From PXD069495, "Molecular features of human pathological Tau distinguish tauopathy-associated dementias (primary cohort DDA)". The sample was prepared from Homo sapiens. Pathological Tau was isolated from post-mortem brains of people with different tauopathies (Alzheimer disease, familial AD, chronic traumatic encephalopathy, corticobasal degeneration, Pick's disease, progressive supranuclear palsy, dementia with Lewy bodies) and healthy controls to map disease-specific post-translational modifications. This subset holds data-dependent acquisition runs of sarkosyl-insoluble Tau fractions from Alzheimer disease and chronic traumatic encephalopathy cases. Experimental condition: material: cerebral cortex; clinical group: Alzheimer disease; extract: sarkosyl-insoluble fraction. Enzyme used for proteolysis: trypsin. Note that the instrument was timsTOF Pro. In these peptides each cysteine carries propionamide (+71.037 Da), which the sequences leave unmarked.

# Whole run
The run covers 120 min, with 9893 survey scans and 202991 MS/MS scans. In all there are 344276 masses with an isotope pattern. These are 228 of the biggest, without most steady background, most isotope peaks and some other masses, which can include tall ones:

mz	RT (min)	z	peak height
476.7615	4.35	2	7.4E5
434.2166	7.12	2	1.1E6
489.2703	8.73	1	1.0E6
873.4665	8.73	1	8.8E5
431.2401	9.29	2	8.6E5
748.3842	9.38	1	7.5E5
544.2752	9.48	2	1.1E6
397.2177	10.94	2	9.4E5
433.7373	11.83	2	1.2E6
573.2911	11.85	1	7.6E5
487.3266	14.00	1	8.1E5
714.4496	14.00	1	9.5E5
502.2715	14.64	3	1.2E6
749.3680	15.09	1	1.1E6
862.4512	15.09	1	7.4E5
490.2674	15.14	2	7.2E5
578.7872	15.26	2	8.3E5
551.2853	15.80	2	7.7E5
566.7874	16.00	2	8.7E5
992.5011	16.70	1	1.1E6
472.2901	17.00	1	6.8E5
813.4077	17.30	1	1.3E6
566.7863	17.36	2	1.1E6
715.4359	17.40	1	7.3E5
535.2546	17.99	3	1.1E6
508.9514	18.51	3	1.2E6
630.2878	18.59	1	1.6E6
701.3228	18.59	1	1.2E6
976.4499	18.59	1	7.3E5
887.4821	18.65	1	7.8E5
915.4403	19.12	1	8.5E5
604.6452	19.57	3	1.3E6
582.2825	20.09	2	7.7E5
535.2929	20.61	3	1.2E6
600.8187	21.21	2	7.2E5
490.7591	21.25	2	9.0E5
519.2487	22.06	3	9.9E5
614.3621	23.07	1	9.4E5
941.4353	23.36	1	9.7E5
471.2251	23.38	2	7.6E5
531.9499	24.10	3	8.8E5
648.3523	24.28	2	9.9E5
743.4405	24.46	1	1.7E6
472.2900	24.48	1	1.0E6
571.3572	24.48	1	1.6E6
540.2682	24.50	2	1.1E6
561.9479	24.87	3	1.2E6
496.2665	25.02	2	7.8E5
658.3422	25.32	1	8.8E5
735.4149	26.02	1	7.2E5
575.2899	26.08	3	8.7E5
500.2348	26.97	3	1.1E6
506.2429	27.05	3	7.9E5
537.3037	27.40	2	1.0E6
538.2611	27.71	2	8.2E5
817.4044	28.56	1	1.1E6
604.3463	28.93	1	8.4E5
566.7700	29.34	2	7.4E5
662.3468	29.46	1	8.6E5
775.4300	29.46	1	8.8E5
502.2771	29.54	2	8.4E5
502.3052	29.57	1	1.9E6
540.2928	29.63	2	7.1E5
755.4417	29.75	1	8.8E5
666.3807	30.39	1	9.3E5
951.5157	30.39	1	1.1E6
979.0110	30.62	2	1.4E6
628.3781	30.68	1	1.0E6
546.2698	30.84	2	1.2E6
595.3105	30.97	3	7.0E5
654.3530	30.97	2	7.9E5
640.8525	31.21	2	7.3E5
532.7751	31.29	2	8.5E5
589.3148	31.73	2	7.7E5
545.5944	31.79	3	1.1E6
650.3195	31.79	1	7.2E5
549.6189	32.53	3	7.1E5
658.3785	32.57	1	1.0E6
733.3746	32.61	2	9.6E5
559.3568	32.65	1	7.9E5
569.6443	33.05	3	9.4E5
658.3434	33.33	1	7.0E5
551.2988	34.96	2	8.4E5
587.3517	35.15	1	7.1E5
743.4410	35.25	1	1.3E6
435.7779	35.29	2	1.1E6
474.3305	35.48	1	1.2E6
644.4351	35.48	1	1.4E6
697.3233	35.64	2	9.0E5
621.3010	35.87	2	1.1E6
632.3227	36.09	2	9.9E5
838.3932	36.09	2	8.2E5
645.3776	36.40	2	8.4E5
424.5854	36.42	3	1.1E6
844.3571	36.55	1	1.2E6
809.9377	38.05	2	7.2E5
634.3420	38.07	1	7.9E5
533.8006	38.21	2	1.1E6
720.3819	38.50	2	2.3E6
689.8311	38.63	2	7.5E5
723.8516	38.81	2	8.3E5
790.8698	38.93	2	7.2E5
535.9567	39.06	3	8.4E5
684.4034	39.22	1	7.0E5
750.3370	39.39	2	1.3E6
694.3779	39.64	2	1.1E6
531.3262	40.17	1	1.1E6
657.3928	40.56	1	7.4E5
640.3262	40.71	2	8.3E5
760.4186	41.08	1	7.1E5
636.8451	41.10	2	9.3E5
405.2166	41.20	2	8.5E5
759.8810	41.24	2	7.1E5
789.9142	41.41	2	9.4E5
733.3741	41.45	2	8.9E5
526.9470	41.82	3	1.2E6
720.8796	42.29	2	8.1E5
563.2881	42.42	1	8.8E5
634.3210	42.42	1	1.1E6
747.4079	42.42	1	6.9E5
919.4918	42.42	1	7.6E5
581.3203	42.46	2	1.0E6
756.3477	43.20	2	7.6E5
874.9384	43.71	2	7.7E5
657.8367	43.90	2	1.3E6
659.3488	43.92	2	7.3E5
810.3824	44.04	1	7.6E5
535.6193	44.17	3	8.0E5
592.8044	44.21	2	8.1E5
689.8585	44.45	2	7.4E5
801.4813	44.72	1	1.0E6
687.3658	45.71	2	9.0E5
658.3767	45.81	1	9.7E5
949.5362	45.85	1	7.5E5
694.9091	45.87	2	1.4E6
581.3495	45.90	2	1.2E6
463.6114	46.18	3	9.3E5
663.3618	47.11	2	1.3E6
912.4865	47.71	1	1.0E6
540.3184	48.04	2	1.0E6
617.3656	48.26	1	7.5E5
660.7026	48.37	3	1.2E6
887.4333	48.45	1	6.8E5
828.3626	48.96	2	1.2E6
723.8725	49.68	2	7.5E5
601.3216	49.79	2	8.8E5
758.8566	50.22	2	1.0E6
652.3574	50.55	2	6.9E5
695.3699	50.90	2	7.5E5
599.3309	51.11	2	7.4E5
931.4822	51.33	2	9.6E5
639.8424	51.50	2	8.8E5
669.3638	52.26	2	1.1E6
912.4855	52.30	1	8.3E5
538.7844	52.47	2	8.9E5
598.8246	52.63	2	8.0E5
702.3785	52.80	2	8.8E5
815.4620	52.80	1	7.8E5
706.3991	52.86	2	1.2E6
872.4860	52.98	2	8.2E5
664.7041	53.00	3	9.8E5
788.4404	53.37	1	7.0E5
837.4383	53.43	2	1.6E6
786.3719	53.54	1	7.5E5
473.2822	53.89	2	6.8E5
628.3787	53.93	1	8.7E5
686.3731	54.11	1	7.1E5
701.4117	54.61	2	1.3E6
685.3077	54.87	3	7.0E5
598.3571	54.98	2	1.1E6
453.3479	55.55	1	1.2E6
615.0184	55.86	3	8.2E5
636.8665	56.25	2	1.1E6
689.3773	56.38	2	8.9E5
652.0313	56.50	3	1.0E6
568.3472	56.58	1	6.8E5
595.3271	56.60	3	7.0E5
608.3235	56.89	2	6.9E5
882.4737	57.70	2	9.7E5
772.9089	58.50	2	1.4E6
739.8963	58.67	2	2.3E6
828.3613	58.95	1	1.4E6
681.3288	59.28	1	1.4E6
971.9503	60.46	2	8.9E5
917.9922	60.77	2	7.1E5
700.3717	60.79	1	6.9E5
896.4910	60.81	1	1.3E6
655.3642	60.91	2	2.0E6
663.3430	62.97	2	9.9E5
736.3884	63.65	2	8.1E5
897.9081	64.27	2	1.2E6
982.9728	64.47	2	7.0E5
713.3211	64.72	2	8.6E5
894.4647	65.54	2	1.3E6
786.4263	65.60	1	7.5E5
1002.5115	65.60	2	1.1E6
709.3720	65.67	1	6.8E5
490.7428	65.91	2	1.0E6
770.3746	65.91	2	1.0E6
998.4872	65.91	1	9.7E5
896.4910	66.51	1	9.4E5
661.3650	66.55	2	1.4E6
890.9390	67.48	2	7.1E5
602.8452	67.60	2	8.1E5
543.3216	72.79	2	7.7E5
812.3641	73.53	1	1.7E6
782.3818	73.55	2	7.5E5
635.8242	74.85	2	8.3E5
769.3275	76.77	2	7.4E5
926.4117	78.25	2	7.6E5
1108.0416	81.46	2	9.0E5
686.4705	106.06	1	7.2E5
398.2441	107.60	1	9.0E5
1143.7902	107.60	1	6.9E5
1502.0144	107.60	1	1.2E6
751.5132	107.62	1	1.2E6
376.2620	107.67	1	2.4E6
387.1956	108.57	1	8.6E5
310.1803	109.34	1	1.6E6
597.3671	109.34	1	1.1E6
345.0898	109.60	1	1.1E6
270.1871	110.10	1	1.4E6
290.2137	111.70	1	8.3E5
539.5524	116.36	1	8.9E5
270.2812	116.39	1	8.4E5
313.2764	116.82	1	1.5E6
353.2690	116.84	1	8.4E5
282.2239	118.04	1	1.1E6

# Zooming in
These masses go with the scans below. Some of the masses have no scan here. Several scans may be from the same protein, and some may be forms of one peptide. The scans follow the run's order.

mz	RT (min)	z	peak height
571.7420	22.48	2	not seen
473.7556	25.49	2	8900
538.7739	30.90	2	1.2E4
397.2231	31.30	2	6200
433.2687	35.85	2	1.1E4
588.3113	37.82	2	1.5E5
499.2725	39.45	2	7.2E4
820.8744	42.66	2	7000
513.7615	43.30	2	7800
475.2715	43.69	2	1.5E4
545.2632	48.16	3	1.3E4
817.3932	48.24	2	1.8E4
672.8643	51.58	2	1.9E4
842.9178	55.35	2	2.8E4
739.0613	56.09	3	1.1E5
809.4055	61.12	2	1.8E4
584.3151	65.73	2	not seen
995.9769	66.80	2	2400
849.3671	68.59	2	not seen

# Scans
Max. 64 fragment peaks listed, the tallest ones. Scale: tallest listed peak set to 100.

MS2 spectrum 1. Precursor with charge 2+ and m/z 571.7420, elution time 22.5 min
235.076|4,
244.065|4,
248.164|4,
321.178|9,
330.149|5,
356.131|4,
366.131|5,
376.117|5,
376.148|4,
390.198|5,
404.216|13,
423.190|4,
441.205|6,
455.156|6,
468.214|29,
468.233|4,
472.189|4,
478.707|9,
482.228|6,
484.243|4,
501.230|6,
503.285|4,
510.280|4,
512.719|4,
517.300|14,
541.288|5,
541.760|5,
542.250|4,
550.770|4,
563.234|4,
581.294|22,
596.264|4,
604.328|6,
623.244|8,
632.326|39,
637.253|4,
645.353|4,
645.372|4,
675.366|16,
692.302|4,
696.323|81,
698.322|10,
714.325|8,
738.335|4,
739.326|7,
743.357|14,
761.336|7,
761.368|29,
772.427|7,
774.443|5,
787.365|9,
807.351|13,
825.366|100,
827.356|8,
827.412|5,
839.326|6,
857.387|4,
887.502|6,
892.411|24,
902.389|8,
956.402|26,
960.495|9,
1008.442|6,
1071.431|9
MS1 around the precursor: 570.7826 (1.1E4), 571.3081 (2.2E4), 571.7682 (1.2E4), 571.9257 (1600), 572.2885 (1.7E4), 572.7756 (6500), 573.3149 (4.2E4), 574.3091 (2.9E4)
Top candidate: ADMEDLM[+15.9949]SSK
Probability correct: 99%
Source protein: Myosin-10 (MYH10, P35580)
Matched peaks: 235.076 internal M[+15.9949]S; 321.178 y3; 376.117 internal DME; 404.216 y4-CH4SO; 468.214 y4; 478.707 y8++; 517.300 y5-CH4SO; 563.234 prec-NH3++; 581.294 y5; 632.326 y6-CH4SO; 696.323 y6; 761.368 y7-CH4SO; 807.351 y7-H2O; 825.366 y7; 892.411 y8-CH4SO; 956.402 y8; 1071.431 y9

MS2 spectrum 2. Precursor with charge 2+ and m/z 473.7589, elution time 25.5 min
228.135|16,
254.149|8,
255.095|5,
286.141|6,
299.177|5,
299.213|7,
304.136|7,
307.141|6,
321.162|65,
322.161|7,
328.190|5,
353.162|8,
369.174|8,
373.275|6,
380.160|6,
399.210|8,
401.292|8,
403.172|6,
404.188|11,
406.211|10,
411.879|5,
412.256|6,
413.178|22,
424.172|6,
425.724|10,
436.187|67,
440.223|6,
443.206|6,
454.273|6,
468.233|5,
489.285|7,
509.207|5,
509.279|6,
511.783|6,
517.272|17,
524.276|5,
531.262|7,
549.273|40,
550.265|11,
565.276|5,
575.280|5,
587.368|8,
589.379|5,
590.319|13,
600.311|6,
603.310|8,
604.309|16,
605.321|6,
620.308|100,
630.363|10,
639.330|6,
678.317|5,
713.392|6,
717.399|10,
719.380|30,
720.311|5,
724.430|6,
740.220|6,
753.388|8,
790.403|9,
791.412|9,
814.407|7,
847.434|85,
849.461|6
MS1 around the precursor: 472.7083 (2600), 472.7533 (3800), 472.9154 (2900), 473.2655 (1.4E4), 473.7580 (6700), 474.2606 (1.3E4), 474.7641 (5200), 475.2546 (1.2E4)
Top candidate: VGAVALDCK
Probability correct: 99%
Source protein: Isoaspartyl peptidase/L-asparaginase (ASRGL1, Q7L266)
Matched peaks: 228.135 b3; 304.136 y2-NH3; 321.162 y2; 436.187 y3; 531.262 y4-H2O; 549.273 y4; 620.308 y5; 719.380 y6; 790.403 y7; 791.412 y7 M+1; 847.434 y8

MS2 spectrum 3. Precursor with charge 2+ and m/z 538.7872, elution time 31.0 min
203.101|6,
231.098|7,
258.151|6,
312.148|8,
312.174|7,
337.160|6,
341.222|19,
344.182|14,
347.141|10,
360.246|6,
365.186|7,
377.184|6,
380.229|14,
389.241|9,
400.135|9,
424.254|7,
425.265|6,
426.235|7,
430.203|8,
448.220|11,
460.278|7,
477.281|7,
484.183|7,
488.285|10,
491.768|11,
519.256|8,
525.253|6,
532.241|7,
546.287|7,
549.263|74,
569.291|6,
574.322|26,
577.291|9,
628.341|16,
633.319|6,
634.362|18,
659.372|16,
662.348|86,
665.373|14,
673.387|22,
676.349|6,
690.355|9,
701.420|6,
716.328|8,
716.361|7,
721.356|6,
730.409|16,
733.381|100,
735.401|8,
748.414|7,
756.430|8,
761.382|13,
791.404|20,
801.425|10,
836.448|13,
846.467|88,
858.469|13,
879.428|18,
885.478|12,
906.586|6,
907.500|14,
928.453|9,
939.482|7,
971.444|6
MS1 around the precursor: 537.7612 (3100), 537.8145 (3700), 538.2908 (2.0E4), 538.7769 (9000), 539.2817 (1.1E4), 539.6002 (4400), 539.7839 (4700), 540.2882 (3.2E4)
Top candidate: TELALTASDR
Probability correct: 99%
Source protein: DNA-dependent protein kinase catalytic subunit (PRKDC, P78527)
Matched peaks: 203.101 a2; 231.098 b2; 344.182 b3; 377.184 y3; 430.203 y4-H2O; 448.220 y4; 532.241 y5-NH3; 549.263 y5; 662.348 y6; 716.361 y7-NH3; 733.381 y7; 846.467 y8

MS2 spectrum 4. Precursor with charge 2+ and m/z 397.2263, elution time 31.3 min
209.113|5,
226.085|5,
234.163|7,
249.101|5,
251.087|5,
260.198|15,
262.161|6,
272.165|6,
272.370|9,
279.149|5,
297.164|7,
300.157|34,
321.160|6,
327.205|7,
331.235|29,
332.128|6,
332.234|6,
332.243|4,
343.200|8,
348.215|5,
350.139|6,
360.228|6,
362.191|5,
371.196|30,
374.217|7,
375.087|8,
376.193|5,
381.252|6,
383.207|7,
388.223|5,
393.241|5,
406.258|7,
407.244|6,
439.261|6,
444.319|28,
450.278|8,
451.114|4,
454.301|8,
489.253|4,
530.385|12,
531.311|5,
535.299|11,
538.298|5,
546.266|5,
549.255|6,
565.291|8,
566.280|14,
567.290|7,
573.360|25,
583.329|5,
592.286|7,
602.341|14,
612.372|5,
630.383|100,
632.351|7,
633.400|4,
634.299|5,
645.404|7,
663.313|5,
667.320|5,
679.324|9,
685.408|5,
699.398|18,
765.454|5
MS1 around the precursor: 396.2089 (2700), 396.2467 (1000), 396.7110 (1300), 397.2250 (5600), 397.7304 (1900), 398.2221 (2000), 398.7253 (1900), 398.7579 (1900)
Top candidate: YGELALK
Probability correct: 99%
Source protein: DNA-dependent protein kinase catalytic subunit (PRKDC, P78527)
Matched peaks: 260.198 y2; 300.157 internal GEL; 331.235 y3; 332.128 b3-H2O; 350.139 b3; 371.196 internal GELA; 388.223 prec-H2O++; 444.319 y4; 573.360 y5; 612.372 y6-H2O; 630.383 y6

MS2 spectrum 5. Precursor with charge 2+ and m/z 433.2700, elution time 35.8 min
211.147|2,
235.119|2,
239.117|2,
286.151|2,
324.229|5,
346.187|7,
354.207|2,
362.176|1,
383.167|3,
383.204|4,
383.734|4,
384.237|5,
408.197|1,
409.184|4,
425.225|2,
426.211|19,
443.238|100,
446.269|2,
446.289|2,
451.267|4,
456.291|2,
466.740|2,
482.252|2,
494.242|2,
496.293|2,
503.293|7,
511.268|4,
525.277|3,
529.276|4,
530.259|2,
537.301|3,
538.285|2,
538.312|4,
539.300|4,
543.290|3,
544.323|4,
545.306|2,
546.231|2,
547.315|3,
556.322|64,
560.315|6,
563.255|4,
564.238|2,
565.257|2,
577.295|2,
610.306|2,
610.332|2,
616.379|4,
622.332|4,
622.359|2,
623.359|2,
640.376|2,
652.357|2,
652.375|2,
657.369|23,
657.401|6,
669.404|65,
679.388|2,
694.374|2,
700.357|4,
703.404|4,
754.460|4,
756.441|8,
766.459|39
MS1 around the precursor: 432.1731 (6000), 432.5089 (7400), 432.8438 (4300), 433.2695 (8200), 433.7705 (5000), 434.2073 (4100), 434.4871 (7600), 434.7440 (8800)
Top candidate: VPLLPGNR
Probability correct: 99%
Source protein: DNA-dependent protein kinase catalytic subunit (PRKDC, P78527)
Matched peaks: 324.229 internal PLL; 346.187 y3; 383.734 y7++; 425.225 y4-H2O; 426.211 y4-NH3; 443.238 y4; 539.300 y5-NH3; 556.322 y5; 652.375 y6-NH3; 669.404 y6; 766.459 y7

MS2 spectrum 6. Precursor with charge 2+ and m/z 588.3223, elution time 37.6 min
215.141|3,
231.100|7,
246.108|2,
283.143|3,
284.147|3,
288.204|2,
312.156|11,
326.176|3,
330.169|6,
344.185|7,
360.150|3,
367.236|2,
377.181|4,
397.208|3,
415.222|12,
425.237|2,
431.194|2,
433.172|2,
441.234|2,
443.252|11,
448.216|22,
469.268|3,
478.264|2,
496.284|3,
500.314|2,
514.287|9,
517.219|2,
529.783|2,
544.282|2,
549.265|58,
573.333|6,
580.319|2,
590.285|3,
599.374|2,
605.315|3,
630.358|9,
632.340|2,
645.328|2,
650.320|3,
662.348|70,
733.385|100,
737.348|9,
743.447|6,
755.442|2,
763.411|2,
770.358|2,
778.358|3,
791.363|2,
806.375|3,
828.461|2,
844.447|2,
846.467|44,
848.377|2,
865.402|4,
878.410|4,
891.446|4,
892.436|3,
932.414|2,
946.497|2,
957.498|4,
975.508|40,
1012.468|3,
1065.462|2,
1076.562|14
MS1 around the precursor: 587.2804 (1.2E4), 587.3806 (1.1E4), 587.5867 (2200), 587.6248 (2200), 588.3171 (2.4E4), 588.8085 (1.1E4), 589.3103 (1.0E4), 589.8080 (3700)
Relative to scan 3, this peptide measures about 99.07 Da heavier. Recurring here: that scan's y3, y4, y5, y6, y7 and y8. Moved by the same mass: that scan's b2 to 330.169 (b3 here), b3 to 443.252 (b4 here).
Top candidate: VTELALTASDR
Probability correct: 99%
Source protein: DNA-dependent protein kinase catalytic subunit (PRKDC, P78527)
Matched peaks: 215.141 internal LT; 231.100 internal TE; 312.156 b3-H2O; 330.169 b3; 344.185 internal TEL; 360.150 y3-NH3; 377.181 y3; 415.222 y8-NH3++; 425.237 b4-H2O; 431.194 y4-NH3; 443.252 b4; 448.216 y4; 496.284 b5-H2O; 514.287 b5; 529.783 y10-H2O++; 549.265 y5; 645.328 y6-NH3; 662.348 y6; 733.385 y7; 828.461 y8-H2O; 846.467 y8; 957.498 y9-H2O; 975.508 y9; 1076.562 y10

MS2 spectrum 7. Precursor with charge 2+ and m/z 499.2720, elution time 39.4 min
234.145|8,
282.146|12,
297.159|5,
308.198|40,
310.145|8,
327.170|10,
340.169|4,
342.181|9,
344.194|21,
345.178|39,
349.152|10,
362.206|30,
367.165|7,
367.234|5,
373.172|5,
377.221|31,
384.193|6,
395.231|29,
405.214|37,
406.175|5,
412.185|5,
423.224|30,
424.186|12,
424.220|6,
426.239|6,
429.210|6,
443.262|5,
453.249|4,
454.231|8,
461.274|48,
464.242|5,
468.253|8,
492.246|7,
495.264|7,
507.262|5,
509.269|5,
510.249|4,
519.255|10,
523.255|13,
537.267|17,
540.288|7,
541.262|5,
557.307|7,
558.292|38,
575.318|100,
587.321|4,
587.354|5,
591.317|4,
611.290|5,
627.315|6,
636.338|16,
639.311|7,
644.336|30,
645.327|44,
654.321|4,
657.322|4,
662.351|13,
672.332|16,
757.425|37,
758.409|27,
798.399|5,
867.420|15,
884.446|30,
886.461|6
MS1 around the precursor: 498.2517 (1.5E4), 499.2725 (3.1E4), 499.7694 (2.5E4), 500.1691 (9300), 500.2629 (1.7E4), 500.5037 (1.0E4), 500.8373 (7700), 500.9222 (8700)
Top candidate: LPDPNVVFP
Probability correct: 90%
Source protein: Mitogen-activated protein kinase kinase kinase 9 (MAP3K9, P80192)
Matched peaks: 344.194 y3-H2O; 362.206 y3; 395.231 a4; 405.214 b4-H2O; 423.224 b4; 443.262 y4-H2O; 461.274 y4; 509.269 a5; 519.255 b5-H2O; 523.255 internal PDPNV; 537.267 b5; 557.307 internal PNVVF; 558.292 y5-NH3; 575.318 y5; 636.338 b6; 867.420 y8-NH3; 884.446 y8

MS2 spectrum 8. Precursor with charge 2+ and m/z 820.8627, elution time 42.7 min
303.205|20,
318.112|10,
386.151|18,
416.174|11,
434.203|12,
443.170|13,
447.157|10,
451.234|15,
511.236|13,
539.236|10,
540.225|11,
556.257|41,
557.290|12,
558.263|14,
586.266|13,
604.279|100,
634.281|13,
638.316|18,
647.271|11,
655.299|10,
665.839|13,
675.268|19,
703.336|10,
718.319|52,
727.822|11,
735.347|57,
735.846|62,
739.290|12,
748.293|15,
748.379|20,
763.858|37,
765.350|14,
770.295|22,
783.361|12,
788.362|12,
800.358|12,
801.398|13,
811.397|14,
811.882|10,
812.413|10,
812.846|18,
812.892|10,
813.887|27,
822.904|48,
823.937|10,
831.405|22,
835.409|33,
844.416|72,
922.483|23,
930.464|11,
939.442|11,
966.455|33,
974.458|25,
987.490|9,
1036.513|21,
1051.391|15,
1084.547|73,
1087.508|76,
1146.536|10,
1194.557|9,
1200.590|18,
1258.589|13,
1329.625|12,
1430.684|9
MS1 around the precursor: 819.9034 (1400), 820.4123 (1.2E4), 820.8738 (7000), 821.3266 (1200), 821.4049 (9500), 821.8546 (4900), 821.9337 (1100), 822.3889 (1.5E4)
Compared with scan 1, the neutral mass is about 498.24 Da heavier. Shifted by that mass, divided by the ion's charge: that scan's y4 to 966.455 (y9 here), y6 to 1194.557 (y11 here), y8++ to 727.822 (y13++ here).
Top candidate: ADMEDLMSSKDDVGK
Probability correct: 90%
Source protein: Myosin-10 (MYH10, P35580)
Matched peaks: 303.205 y3; 318.112 b3; 447.157 b4; 647.271 a6; 675.268 b6; 727.822 y13++; 739.290 b14-NH3++; 748.379 y7; 835.409 y8; 966.455 y9; 1194.557 y11

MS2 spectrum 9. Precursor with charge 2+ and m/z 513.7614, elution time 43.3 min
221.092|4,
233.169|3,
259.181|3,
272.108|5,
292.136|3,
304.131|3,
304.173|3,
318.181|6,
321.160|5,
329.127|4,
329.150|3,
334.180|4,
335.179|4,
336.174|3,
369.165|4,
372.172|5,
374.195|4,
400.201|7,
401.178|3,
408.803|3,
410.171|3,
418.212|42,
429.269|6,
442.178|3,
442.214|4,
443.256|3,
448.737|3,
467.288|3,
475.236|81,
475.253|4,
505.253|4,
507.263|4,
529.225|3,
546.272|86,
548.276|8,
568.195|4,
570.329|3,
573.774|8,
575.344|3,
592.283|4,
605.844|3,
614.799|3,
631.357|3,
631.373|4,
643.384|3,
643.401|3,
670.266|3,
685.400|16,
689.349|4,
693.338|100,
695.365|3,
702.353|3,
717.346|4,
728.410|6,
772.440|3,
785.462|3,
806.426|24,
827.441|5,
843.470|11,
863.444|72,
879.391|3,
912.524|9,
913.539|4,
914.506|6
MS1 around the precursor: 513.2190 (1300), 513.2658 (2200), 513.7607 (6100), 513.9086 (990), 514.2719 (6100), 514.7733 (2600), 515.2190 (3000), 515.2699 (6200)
Top candidate: YGLFAGPCK
Probability correct: 99%
Source protein: DNA-dependent protein kinase catalytic subunit (PRKDC, P78527)
Matched peaks: 221.092 b2; 272.108 internal PC; 304.131 y2-NH3; 318.181 internal GLF; 321.160 y2; 329.127 internal GPC; 334.180 b3; 400.201 y3-H2O; 418.212 y3; 475.236 y4; 546.272 y5; 693.338 y6; 806.426 y7; 863.444 y8

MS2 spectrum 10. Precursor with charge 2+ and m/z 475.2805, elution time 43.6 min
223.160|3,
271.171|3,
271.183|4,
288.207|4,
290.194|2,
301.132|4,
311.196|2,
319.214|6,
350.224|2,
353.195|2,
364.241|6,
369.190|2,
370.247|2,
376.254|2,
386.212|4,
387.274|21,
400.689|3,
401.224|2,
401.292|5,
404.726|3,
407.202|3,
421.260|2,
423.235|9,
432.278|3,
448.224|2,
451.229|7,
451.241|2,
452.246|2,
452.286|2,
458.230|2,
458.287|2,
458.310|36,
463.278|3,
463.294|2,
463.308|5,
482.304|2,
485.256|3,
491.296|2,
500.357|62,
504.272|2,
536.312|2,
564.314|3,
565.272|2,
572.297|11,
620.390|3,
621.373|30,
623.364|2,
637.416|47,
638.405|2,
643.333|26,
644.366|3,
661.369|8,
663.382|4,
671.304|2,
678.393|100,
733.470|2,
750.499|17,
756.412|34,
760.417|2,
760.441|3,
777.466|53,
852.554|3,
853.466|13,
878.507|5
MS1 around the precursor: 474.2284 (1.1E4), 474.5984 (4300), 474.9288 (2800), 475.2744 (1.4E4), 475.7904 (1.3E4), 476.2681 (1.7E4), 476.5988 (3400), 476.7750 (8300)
Top candidate: ATVGYGILR
Probability correct: 99%
Source protein: Isoaspartyl peptidase/L-asparaginase (ASRGL1, Q7L266)
Matched peaks: 271.171 y2-NH3; 288.207 y2; 401.292 y3; 458.310 y4; 621.373 y5; 661.369 y6-NH3; 678.393 y6; 760.441 y7-NH3; 777.466 y7; 878.507 y8

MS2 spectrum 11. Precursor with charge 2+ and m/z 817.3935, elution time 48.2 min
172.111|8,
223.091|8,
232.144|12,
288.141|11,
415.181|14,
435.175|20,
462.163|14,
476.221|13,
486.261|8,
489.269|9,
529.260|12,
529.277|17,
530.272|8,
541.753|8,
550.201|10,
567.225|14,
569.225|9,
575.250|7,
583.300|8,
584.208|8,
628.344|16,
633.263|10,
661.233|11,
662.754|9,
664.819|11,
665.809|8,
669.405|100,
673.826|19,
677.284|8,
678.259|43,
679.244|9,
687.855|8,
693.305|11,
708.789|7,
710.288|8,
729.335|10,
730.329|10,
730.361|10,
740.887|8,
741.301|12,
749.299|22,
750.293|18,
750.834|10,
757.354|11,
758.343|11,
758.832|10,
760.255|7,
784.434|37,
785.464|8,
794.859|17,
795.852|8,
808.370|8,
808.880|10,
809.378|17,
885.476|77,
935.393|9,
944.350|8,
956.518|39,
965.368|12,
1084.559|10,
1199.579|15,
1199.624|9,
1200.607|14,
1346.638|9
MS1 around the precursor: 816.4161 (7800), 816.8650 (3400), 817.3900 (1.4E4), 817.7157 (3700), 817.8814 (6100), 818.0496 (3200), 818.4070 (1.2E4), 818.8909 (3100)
Top candidate: CLM[+15.9949]DQATDPNILGR
Probability correct: 99%
Source protein: DNA-dependent protein kinase catalytic subunit (PRKDC, P78527)
Matched peaks: 232.144 y2; 288.141 b2; 435.175 b3; 462.163 internal M[+15.9949]DQA; 550.201 b4; 661.233 b5-NH3; 664.819 y12-H2O++; 669.405 y6; 673.826 y12++; 678.259 b5; 730.361 y13++; 749.299 b6; 784.434 y7; 808.370 prec-H2O++; 808.880 prec-NH3++; 809.378 prec-NH3++ M+1; 885.476 y8; 956.518 y9; 965.368 b8; 1084.559 y10; 1199.579 y11; 1346.638 y12

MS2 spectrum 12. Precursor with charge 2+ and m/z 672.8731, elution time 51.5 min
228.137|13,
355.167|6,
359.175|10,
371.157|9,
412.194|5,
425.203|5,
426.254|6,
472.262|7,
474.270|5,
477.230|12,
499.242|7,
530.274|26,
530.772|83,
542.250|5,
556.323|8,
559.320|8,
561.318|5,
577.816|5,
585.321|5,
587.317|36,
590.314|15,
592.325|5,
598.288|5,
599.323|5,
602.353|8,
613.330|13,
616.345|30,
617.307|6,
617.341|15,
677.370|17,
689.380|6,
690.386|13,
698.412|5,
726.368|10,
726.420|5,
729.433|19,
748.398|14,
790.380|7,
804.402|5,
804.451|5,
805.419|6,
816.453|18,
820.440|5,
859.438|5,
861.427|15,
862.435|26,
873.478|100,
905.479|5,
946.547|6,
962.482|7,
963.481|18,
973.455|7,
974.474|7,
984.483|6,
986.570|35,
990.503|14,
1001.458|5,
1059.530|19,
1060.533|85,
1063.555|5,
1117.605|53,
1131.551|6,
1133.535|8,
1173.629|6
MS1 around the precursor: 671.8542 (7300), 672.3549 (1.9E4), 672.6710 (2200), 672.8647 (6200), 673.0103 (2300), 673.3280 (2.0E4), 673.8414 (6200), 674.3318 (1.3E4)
Top candidate: VQMLGSLGGQINK
Probability correct: 99%
Source protein: DNA-dependent protein kinase catalytic subunit (PRKDC, P78527)
Matched peaks: 228.137 b2; 359.175 b3; 472.262 b4; 559.320 y5; 599.323 y6-NH3; 616.345 y6; 729.433 y7; 816.453 y8; 873.478 y9; 986.570 y10; 1117.605 y11

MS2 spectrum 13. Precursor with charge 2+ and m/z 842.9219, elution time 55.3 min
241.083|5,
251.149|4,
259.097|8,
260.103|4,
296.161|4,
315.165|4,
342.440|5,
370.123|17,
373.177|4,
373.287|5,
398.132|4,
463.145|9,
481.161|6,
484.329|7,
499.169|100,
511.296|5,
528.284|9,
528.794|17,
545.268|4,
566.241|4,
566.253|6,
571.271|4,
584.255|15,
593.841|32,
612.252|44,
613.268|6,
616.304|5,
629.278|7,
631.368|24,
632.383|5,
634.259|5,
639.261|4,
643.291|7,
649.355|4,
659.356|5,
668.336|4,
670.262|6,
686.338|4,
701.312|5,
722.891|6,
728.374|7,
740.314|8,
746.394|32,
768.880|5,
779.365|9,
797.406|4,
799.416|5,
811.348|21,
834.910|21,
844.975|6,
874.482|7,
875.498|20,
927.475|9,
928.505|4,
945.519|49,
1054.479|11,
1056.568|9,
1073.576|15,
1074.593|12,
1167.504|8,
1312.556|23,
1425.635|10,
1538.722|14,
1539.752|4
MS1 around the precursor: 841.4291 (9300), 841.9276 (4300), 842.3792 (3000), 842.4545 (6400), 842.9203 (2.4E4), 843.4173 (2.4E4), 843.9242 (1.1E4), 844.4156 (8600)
Top candidate: [-17.0265]-QEEELQAKDEELLK
Probability correct: 99%
Source protein: Myosin-10 (MYH10, P35580)
Matched peaks: 241.083 b2; 315.165 internal AKD; 370.123 b3; 373.287 y3; 481.161 b4-H2O; 499.169 b4; 528.284 y9-H2O++; 584.255 a5; 593.841 y10++; 612.252 b5; 631.368 y5; 649.355 y11-H2O++; 722.891 y12++; 728.374 y6-H2O; 740.314 b6; 746.394 y6; 811.348 b7; 874.482 y7; 928.505 y8-NH3; 945.519 y8; 1054.479 b9; 1056.568 y9-NH3; 1073.576 y9; 1312.556 b11; 1425.635 b12; 1538.722 b13

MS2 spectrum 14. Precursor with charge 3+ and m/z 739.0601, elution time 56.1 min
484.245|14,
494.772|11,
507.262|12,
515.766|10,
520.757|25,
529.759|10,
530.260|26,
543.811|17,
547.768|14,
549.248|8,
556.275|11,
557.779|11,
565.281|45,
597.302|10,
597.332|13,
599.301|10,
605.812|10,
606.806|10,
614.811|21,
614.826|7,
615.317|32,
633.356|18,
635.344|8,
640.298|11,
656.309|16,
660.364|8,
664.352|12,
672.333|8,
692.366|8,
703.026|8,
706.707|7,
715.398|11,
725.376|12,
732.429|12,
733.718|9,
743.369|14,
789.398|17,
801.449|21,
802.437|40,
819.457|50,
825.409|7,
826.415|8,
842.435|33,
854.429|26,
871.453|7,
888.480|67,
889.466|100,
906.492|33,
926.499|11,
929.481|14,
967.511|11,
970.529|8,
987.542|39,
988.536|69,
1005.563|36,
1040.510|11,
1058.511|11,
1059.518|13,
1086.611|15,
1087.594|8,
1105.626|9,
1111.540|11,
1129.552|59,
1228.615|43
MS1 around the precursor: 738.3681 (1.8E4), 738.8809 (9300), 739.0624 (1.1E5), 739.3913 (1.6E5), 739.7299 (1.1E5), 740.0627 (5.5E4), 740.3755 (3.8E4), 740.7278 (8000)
Top candidate: GSLIGTYWNHVVPRGTASATK
Probability correct: 85%
Lower-ranked matches: anything else (prob. 15%)
Source protein: Tectonin beta-propeller repeat-containing protein 2 (TECPR2, O15040)
Matched peaks: 543.811 y11++; 556.275 b10-H2O++; 565.281 b10++; 605.812 b11-H2O++; 614.811 b11++; 615.317 b11++ M+1; 635.344 y7; 660.364 y13-H2O++; 664.352 b12++; 692.366 b7; 871.453 y9-NH3; 888.480 y9; 970.529 y10-NH3; 987.542 y10; 1086.611 y11; 1111.540 b10-H2O; 1129.552 b10; 1228.615 b11

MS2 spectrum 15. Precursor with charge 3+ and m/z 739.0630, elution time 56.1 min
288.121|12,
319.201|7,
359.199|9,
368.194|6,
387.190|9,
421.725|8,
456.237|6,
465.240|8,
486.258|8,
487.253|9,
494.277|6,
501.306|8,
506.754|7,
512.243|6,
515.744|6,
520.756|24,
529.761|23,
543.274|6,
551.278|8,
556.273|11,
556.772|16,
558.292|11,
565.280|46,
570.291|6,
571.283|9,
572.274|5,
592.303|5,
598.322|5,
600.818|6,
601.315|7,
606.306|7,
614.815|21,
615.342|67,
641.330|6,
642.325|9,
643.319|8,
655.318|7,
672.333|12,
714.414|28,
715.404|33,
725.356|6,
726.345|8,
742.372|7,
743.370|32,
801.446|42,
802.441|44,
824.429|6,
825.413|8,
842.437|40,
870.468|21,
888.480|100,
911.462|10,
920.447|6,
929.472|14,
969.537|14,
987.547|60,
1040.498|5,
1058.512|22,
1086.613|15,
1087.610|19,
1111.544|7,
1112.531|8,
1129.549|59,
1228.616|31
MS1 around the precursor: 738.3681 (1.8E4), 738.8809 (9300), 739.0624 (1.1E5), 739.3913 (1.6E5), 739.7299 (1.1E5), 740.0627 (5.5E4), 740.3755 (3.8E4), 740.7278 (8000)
Same precursor as scan 14 and at about the same time. Recurring here: scan 14's b10, b10++, b11, b11++, y9, y10 and y11.
Top candidate: GSLIGTYWNHVVPRGTASATK
Probability correct: 60%
Lower-ranked matches: anything else (prob. 40%)
Source protein: Tectonin beta-propeller repeat-containing protein 2 (TECPR2, O15040), if the peptide is right
Matched peaks: 319.201 y3; 494.277 y10++; 556.273 b10-H2O++; 556.772 b10-NH3++; 565.280 b10++; 606.306 b11-NH3++; 614.815 b11++; 870.468 y9-H2O; 888.480 y9; 969.537 y10-H2O; 987.547 y10; 1086.613 y11; 1087.610 y11 M+1; 1111.544 b10-H2O; 1112.531 b10-NH3; 1129.549 b10; 1228.616 b11

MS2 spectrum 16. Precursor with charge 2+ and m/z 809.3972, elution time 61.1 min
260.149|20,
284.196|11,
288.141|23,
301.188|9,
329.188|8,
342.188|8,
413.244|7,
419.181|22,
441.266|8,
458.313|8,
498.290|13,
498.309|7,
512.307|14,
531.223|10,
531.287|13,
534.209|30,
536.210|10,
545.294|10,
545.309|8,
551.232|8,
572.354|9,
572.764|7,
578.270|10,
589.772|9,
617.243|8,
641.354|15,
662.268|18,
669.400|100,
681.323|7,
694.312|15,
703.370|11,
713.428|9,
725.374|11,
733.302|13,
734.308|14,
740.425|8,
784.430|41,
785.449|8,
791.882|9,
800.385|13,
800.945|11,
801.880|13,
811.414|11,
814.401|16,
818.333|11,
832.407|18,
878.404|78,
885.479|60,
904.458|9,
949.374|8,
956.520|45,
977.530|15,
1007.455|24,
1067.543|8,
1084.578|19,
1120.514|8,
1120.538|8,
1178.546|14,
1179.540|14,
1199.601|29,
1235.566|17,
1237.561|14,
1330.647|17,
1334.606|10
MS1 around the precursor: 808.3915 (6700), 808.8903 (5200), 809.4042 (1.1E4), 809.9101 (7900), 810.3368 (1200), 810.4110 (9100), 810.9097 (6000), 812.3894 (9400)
Relative to scan 11, the neutral mass is about 15.99 Da lighter. Shared peaks include scan 11's b2, y6, y7, y8, y9, y10 and y11. Moved by the same mass: scan 11's b3 to 419.181, b4 to 534.209, b5 to 662.268, b6 to 733.302, b8 to 949.374.
Top candidate: CLMDQATDPNILGR
Probability correct: 99%
Source protein: DNA-dependent protein kinase catalytic subunit (PRKDC, P78527)
Matched peaks: 288.141 b2; 419.181 b3; 458.313 y4; 534.209 b4; 572.354 y5; 662.268 b5; 669.400 y6; 733.302 b6; 784.430 y7; 800.385 prec-H2O++; 885.479 y8; 949.374 b8; 956.520 y9; 1067.543 y10-NH3; 1084.578 y10; 1199.601 y11; 1330.647 y12
Further peaks fit a co-eluting peptide: AVLVDLEPGTM[+15.9949]DSVR (2+), giving 284.196 b3; 740.425 b7; 878.404 y8; 1007.455 y9; 1120.538 y10; 1235.566 y11

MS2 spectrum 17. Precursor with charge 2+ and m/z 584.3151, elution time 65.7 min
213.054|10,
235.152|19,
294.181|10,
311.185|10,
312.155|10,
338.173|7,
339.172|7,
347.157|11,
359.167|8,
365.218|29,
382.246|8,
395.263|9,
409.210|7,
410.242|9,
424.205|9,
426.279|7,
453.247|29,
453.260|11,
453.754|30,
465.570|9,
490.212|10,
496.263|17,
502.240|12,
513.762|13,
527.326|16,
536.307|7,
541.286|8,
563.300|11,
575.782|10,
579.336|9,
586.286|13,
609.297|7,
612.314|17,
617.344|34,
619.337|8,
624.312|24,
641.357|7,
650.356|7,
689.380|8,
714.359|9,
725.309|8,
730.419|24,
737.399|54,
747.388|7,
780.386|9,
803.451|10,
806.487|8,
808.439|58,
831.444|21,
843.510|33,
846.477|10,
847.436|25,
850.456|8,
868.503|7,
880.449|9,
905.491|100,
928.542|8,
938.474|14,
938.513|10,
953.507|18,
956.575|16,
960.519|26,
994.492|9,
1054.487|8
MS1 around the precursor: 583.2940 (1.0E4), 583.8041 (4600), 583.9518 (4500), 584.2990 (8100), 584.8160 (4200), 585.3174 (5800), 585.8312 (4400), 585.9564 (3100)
Top candidate: YVPALQMAFK
Probability correct: 99%
Source protein: DNA-dependent protein kinase catalytic subunit (PRKDC, P78527)
Matched peaks: 294.181 y2; 365.218 y3; 410.242 internal PALQ; 453.247 y8++; 496.263 y4; 612.314 internal PALQMA; 624.312 y5; 737.399 y6; 808.439 y7; 905.491 y8

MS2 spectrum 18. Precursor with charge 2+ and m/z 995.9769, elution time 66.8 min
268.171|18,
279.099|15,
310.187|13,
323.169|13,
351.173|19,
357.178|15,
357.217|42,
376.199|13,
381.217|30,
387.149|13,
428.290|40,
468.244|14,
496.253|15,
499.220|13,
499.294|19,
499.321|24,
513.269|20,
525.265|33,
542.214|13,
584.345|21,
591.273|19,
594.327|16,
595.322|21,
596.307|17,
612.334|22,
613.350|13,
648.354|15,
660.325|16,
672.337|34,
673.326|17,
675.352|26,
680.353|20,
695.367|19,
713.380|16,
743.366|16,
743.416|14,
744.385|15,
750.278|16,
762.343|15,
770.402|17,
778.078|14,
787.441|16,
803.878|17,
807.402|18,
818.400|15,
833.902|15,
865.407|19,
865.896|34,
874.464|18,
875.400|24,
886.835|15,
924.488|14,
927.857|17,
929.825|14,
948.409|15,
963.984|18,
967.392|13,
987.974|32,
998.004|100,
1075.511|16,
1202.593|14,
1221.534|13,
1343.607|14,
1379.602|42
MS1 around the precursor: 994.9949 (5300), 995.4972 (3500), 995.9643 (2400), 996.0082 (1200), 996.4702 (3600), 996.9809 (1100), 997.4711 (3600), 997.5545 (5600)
Top candidate: VGLDQVTGM[+15.9949]TETAFGSAYK
Probability correct: 99%
Source protein: Myosin-10 (MYH10, P35580)
Matched peaks: 357.178 internal LDQ; 381.217 y3; 468.244 y4; 513.269 b5; 525.265 y5; 594.327 b6-H2O; 612.334 b6; 672.337 y6; 695.367 b7-H2O; 713.380 b7; 743.366 y7; 770.402 b8; 803.878 y15++; 1221.534 y11; 1379.602 y13

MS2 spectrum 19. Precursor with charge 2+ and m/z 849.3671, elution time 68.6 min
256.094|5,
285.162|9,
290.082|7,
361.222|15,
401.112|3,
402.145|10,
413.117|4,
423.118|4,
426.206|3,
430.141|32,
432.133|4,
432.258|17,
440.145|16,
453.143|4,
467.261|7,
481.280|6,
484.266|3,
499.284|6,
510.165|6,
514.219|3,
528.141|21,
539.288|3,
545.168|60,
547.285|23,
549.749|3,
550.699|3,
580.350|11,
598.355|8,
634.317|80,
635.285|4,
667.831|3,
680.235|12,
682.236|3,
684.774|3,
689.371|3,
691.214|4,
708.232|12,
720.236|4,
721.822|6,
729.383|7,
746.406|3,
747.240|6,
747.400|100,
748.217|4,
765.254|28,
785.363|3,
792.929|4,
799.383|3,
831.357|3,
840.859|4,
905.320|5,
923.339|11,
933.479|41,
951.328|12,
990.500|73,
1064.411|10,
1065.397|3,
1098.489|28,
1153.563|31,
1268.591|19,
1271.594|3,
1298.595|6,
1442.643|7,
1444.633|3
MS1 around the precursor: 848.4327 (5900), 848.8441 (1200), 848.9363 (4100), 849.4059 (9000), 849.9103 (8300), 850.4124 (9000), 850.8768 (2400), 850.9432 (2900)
Top candidate: M[+15.9949]QCECTPLSKDER
Probability correct: 75%
Lower-ranked matches: anything else (prob. 25%)
Source protein: Histone-lysine N-methyltransferase SETD2 (SETD2, Q9BYW2), if the peptide is right
Matched peaks: 432.133 b3-H2O; 547.285 y4; 634.317 y5; 729.383 y6-H2O; 747.400 y6; 840.859 prec-NH3++; 923.339 a7; 951.328 b7; 1064.411 b8

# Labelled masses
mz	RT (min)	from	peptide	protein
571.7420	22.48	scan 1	ADMEDLM[+15.9949]SSK	MYH10
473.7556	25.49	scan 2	VGAVALDCK	ASRGL1
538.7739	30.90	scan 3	TELALTASDR	PRKDC
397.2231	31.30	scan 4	YGELALK	PRKDC
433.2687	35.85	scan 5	VPLLPGNR	PRKDC
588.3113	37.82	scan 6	VTELALTASDR	PRKDC
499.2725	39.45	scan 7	LPDPNVVFP	MAP3K9
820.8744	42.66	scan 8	ADMEDLMSSKDDVGK	MYH10
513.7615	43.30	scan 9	YGLFAGPCK	PRKDC
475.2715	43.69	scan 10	ATVGYGILR	ASRGL1
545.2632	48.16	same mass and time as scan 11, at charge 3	CLM[+15.9949]DQATDPNILGR	PRKDC
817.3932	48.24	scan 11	CLM[+15.9949]DQATDPNILGR	PRKDC
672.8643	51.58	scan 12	VQMLGSLGGQINK	PRKDC
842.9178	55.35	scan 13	[-17.0265]-QEEELQAKDEELLK	MYH10
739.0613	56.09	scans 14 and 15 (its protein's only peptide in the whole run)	GSLIGTYWNHVVPRGTASATK	TECPR2 (rests on one peptide)
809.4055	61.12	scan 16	CLMDQATDPNILGR	PRKDC
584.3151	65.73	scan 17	YVPALQMAFK	PRKDC
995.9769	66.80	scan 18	VGLDQVTGM[+15.9949]TETAFGSAYK	MYH10
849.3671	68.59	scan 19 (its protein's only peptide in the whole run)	M[+15.9949]QCECTPLSKDER (uncertain)	SETD2, if the peptide is right (rests on one peptide)

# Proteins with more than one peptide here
- Scans 1, 8, 13 and 18: 4 peptides of Myosin-10 (MYH10, P35580). These scans cover residues 626-644, 850-863 and 1511-1525 of its 1976 residues.
- Scans 2 and 10: 2 peptides of Isoaspartyl peptidase/L-asparaginase (ASRGL1, Q7L266). These scans cover residues 31-39 and 169-177 of its 308 residues.
- Scans 3, 4, 5, 6, 9, 11, 12, 16 and 17: 8 peptides of DNA-dependent protein kinase catalytic subunit (PRKDC, P78527). These scans cover residues 157-163, 366-374, 748-757, 856-868, 914-924, 1195-1202 and 4106-4119 of its 4128 residues.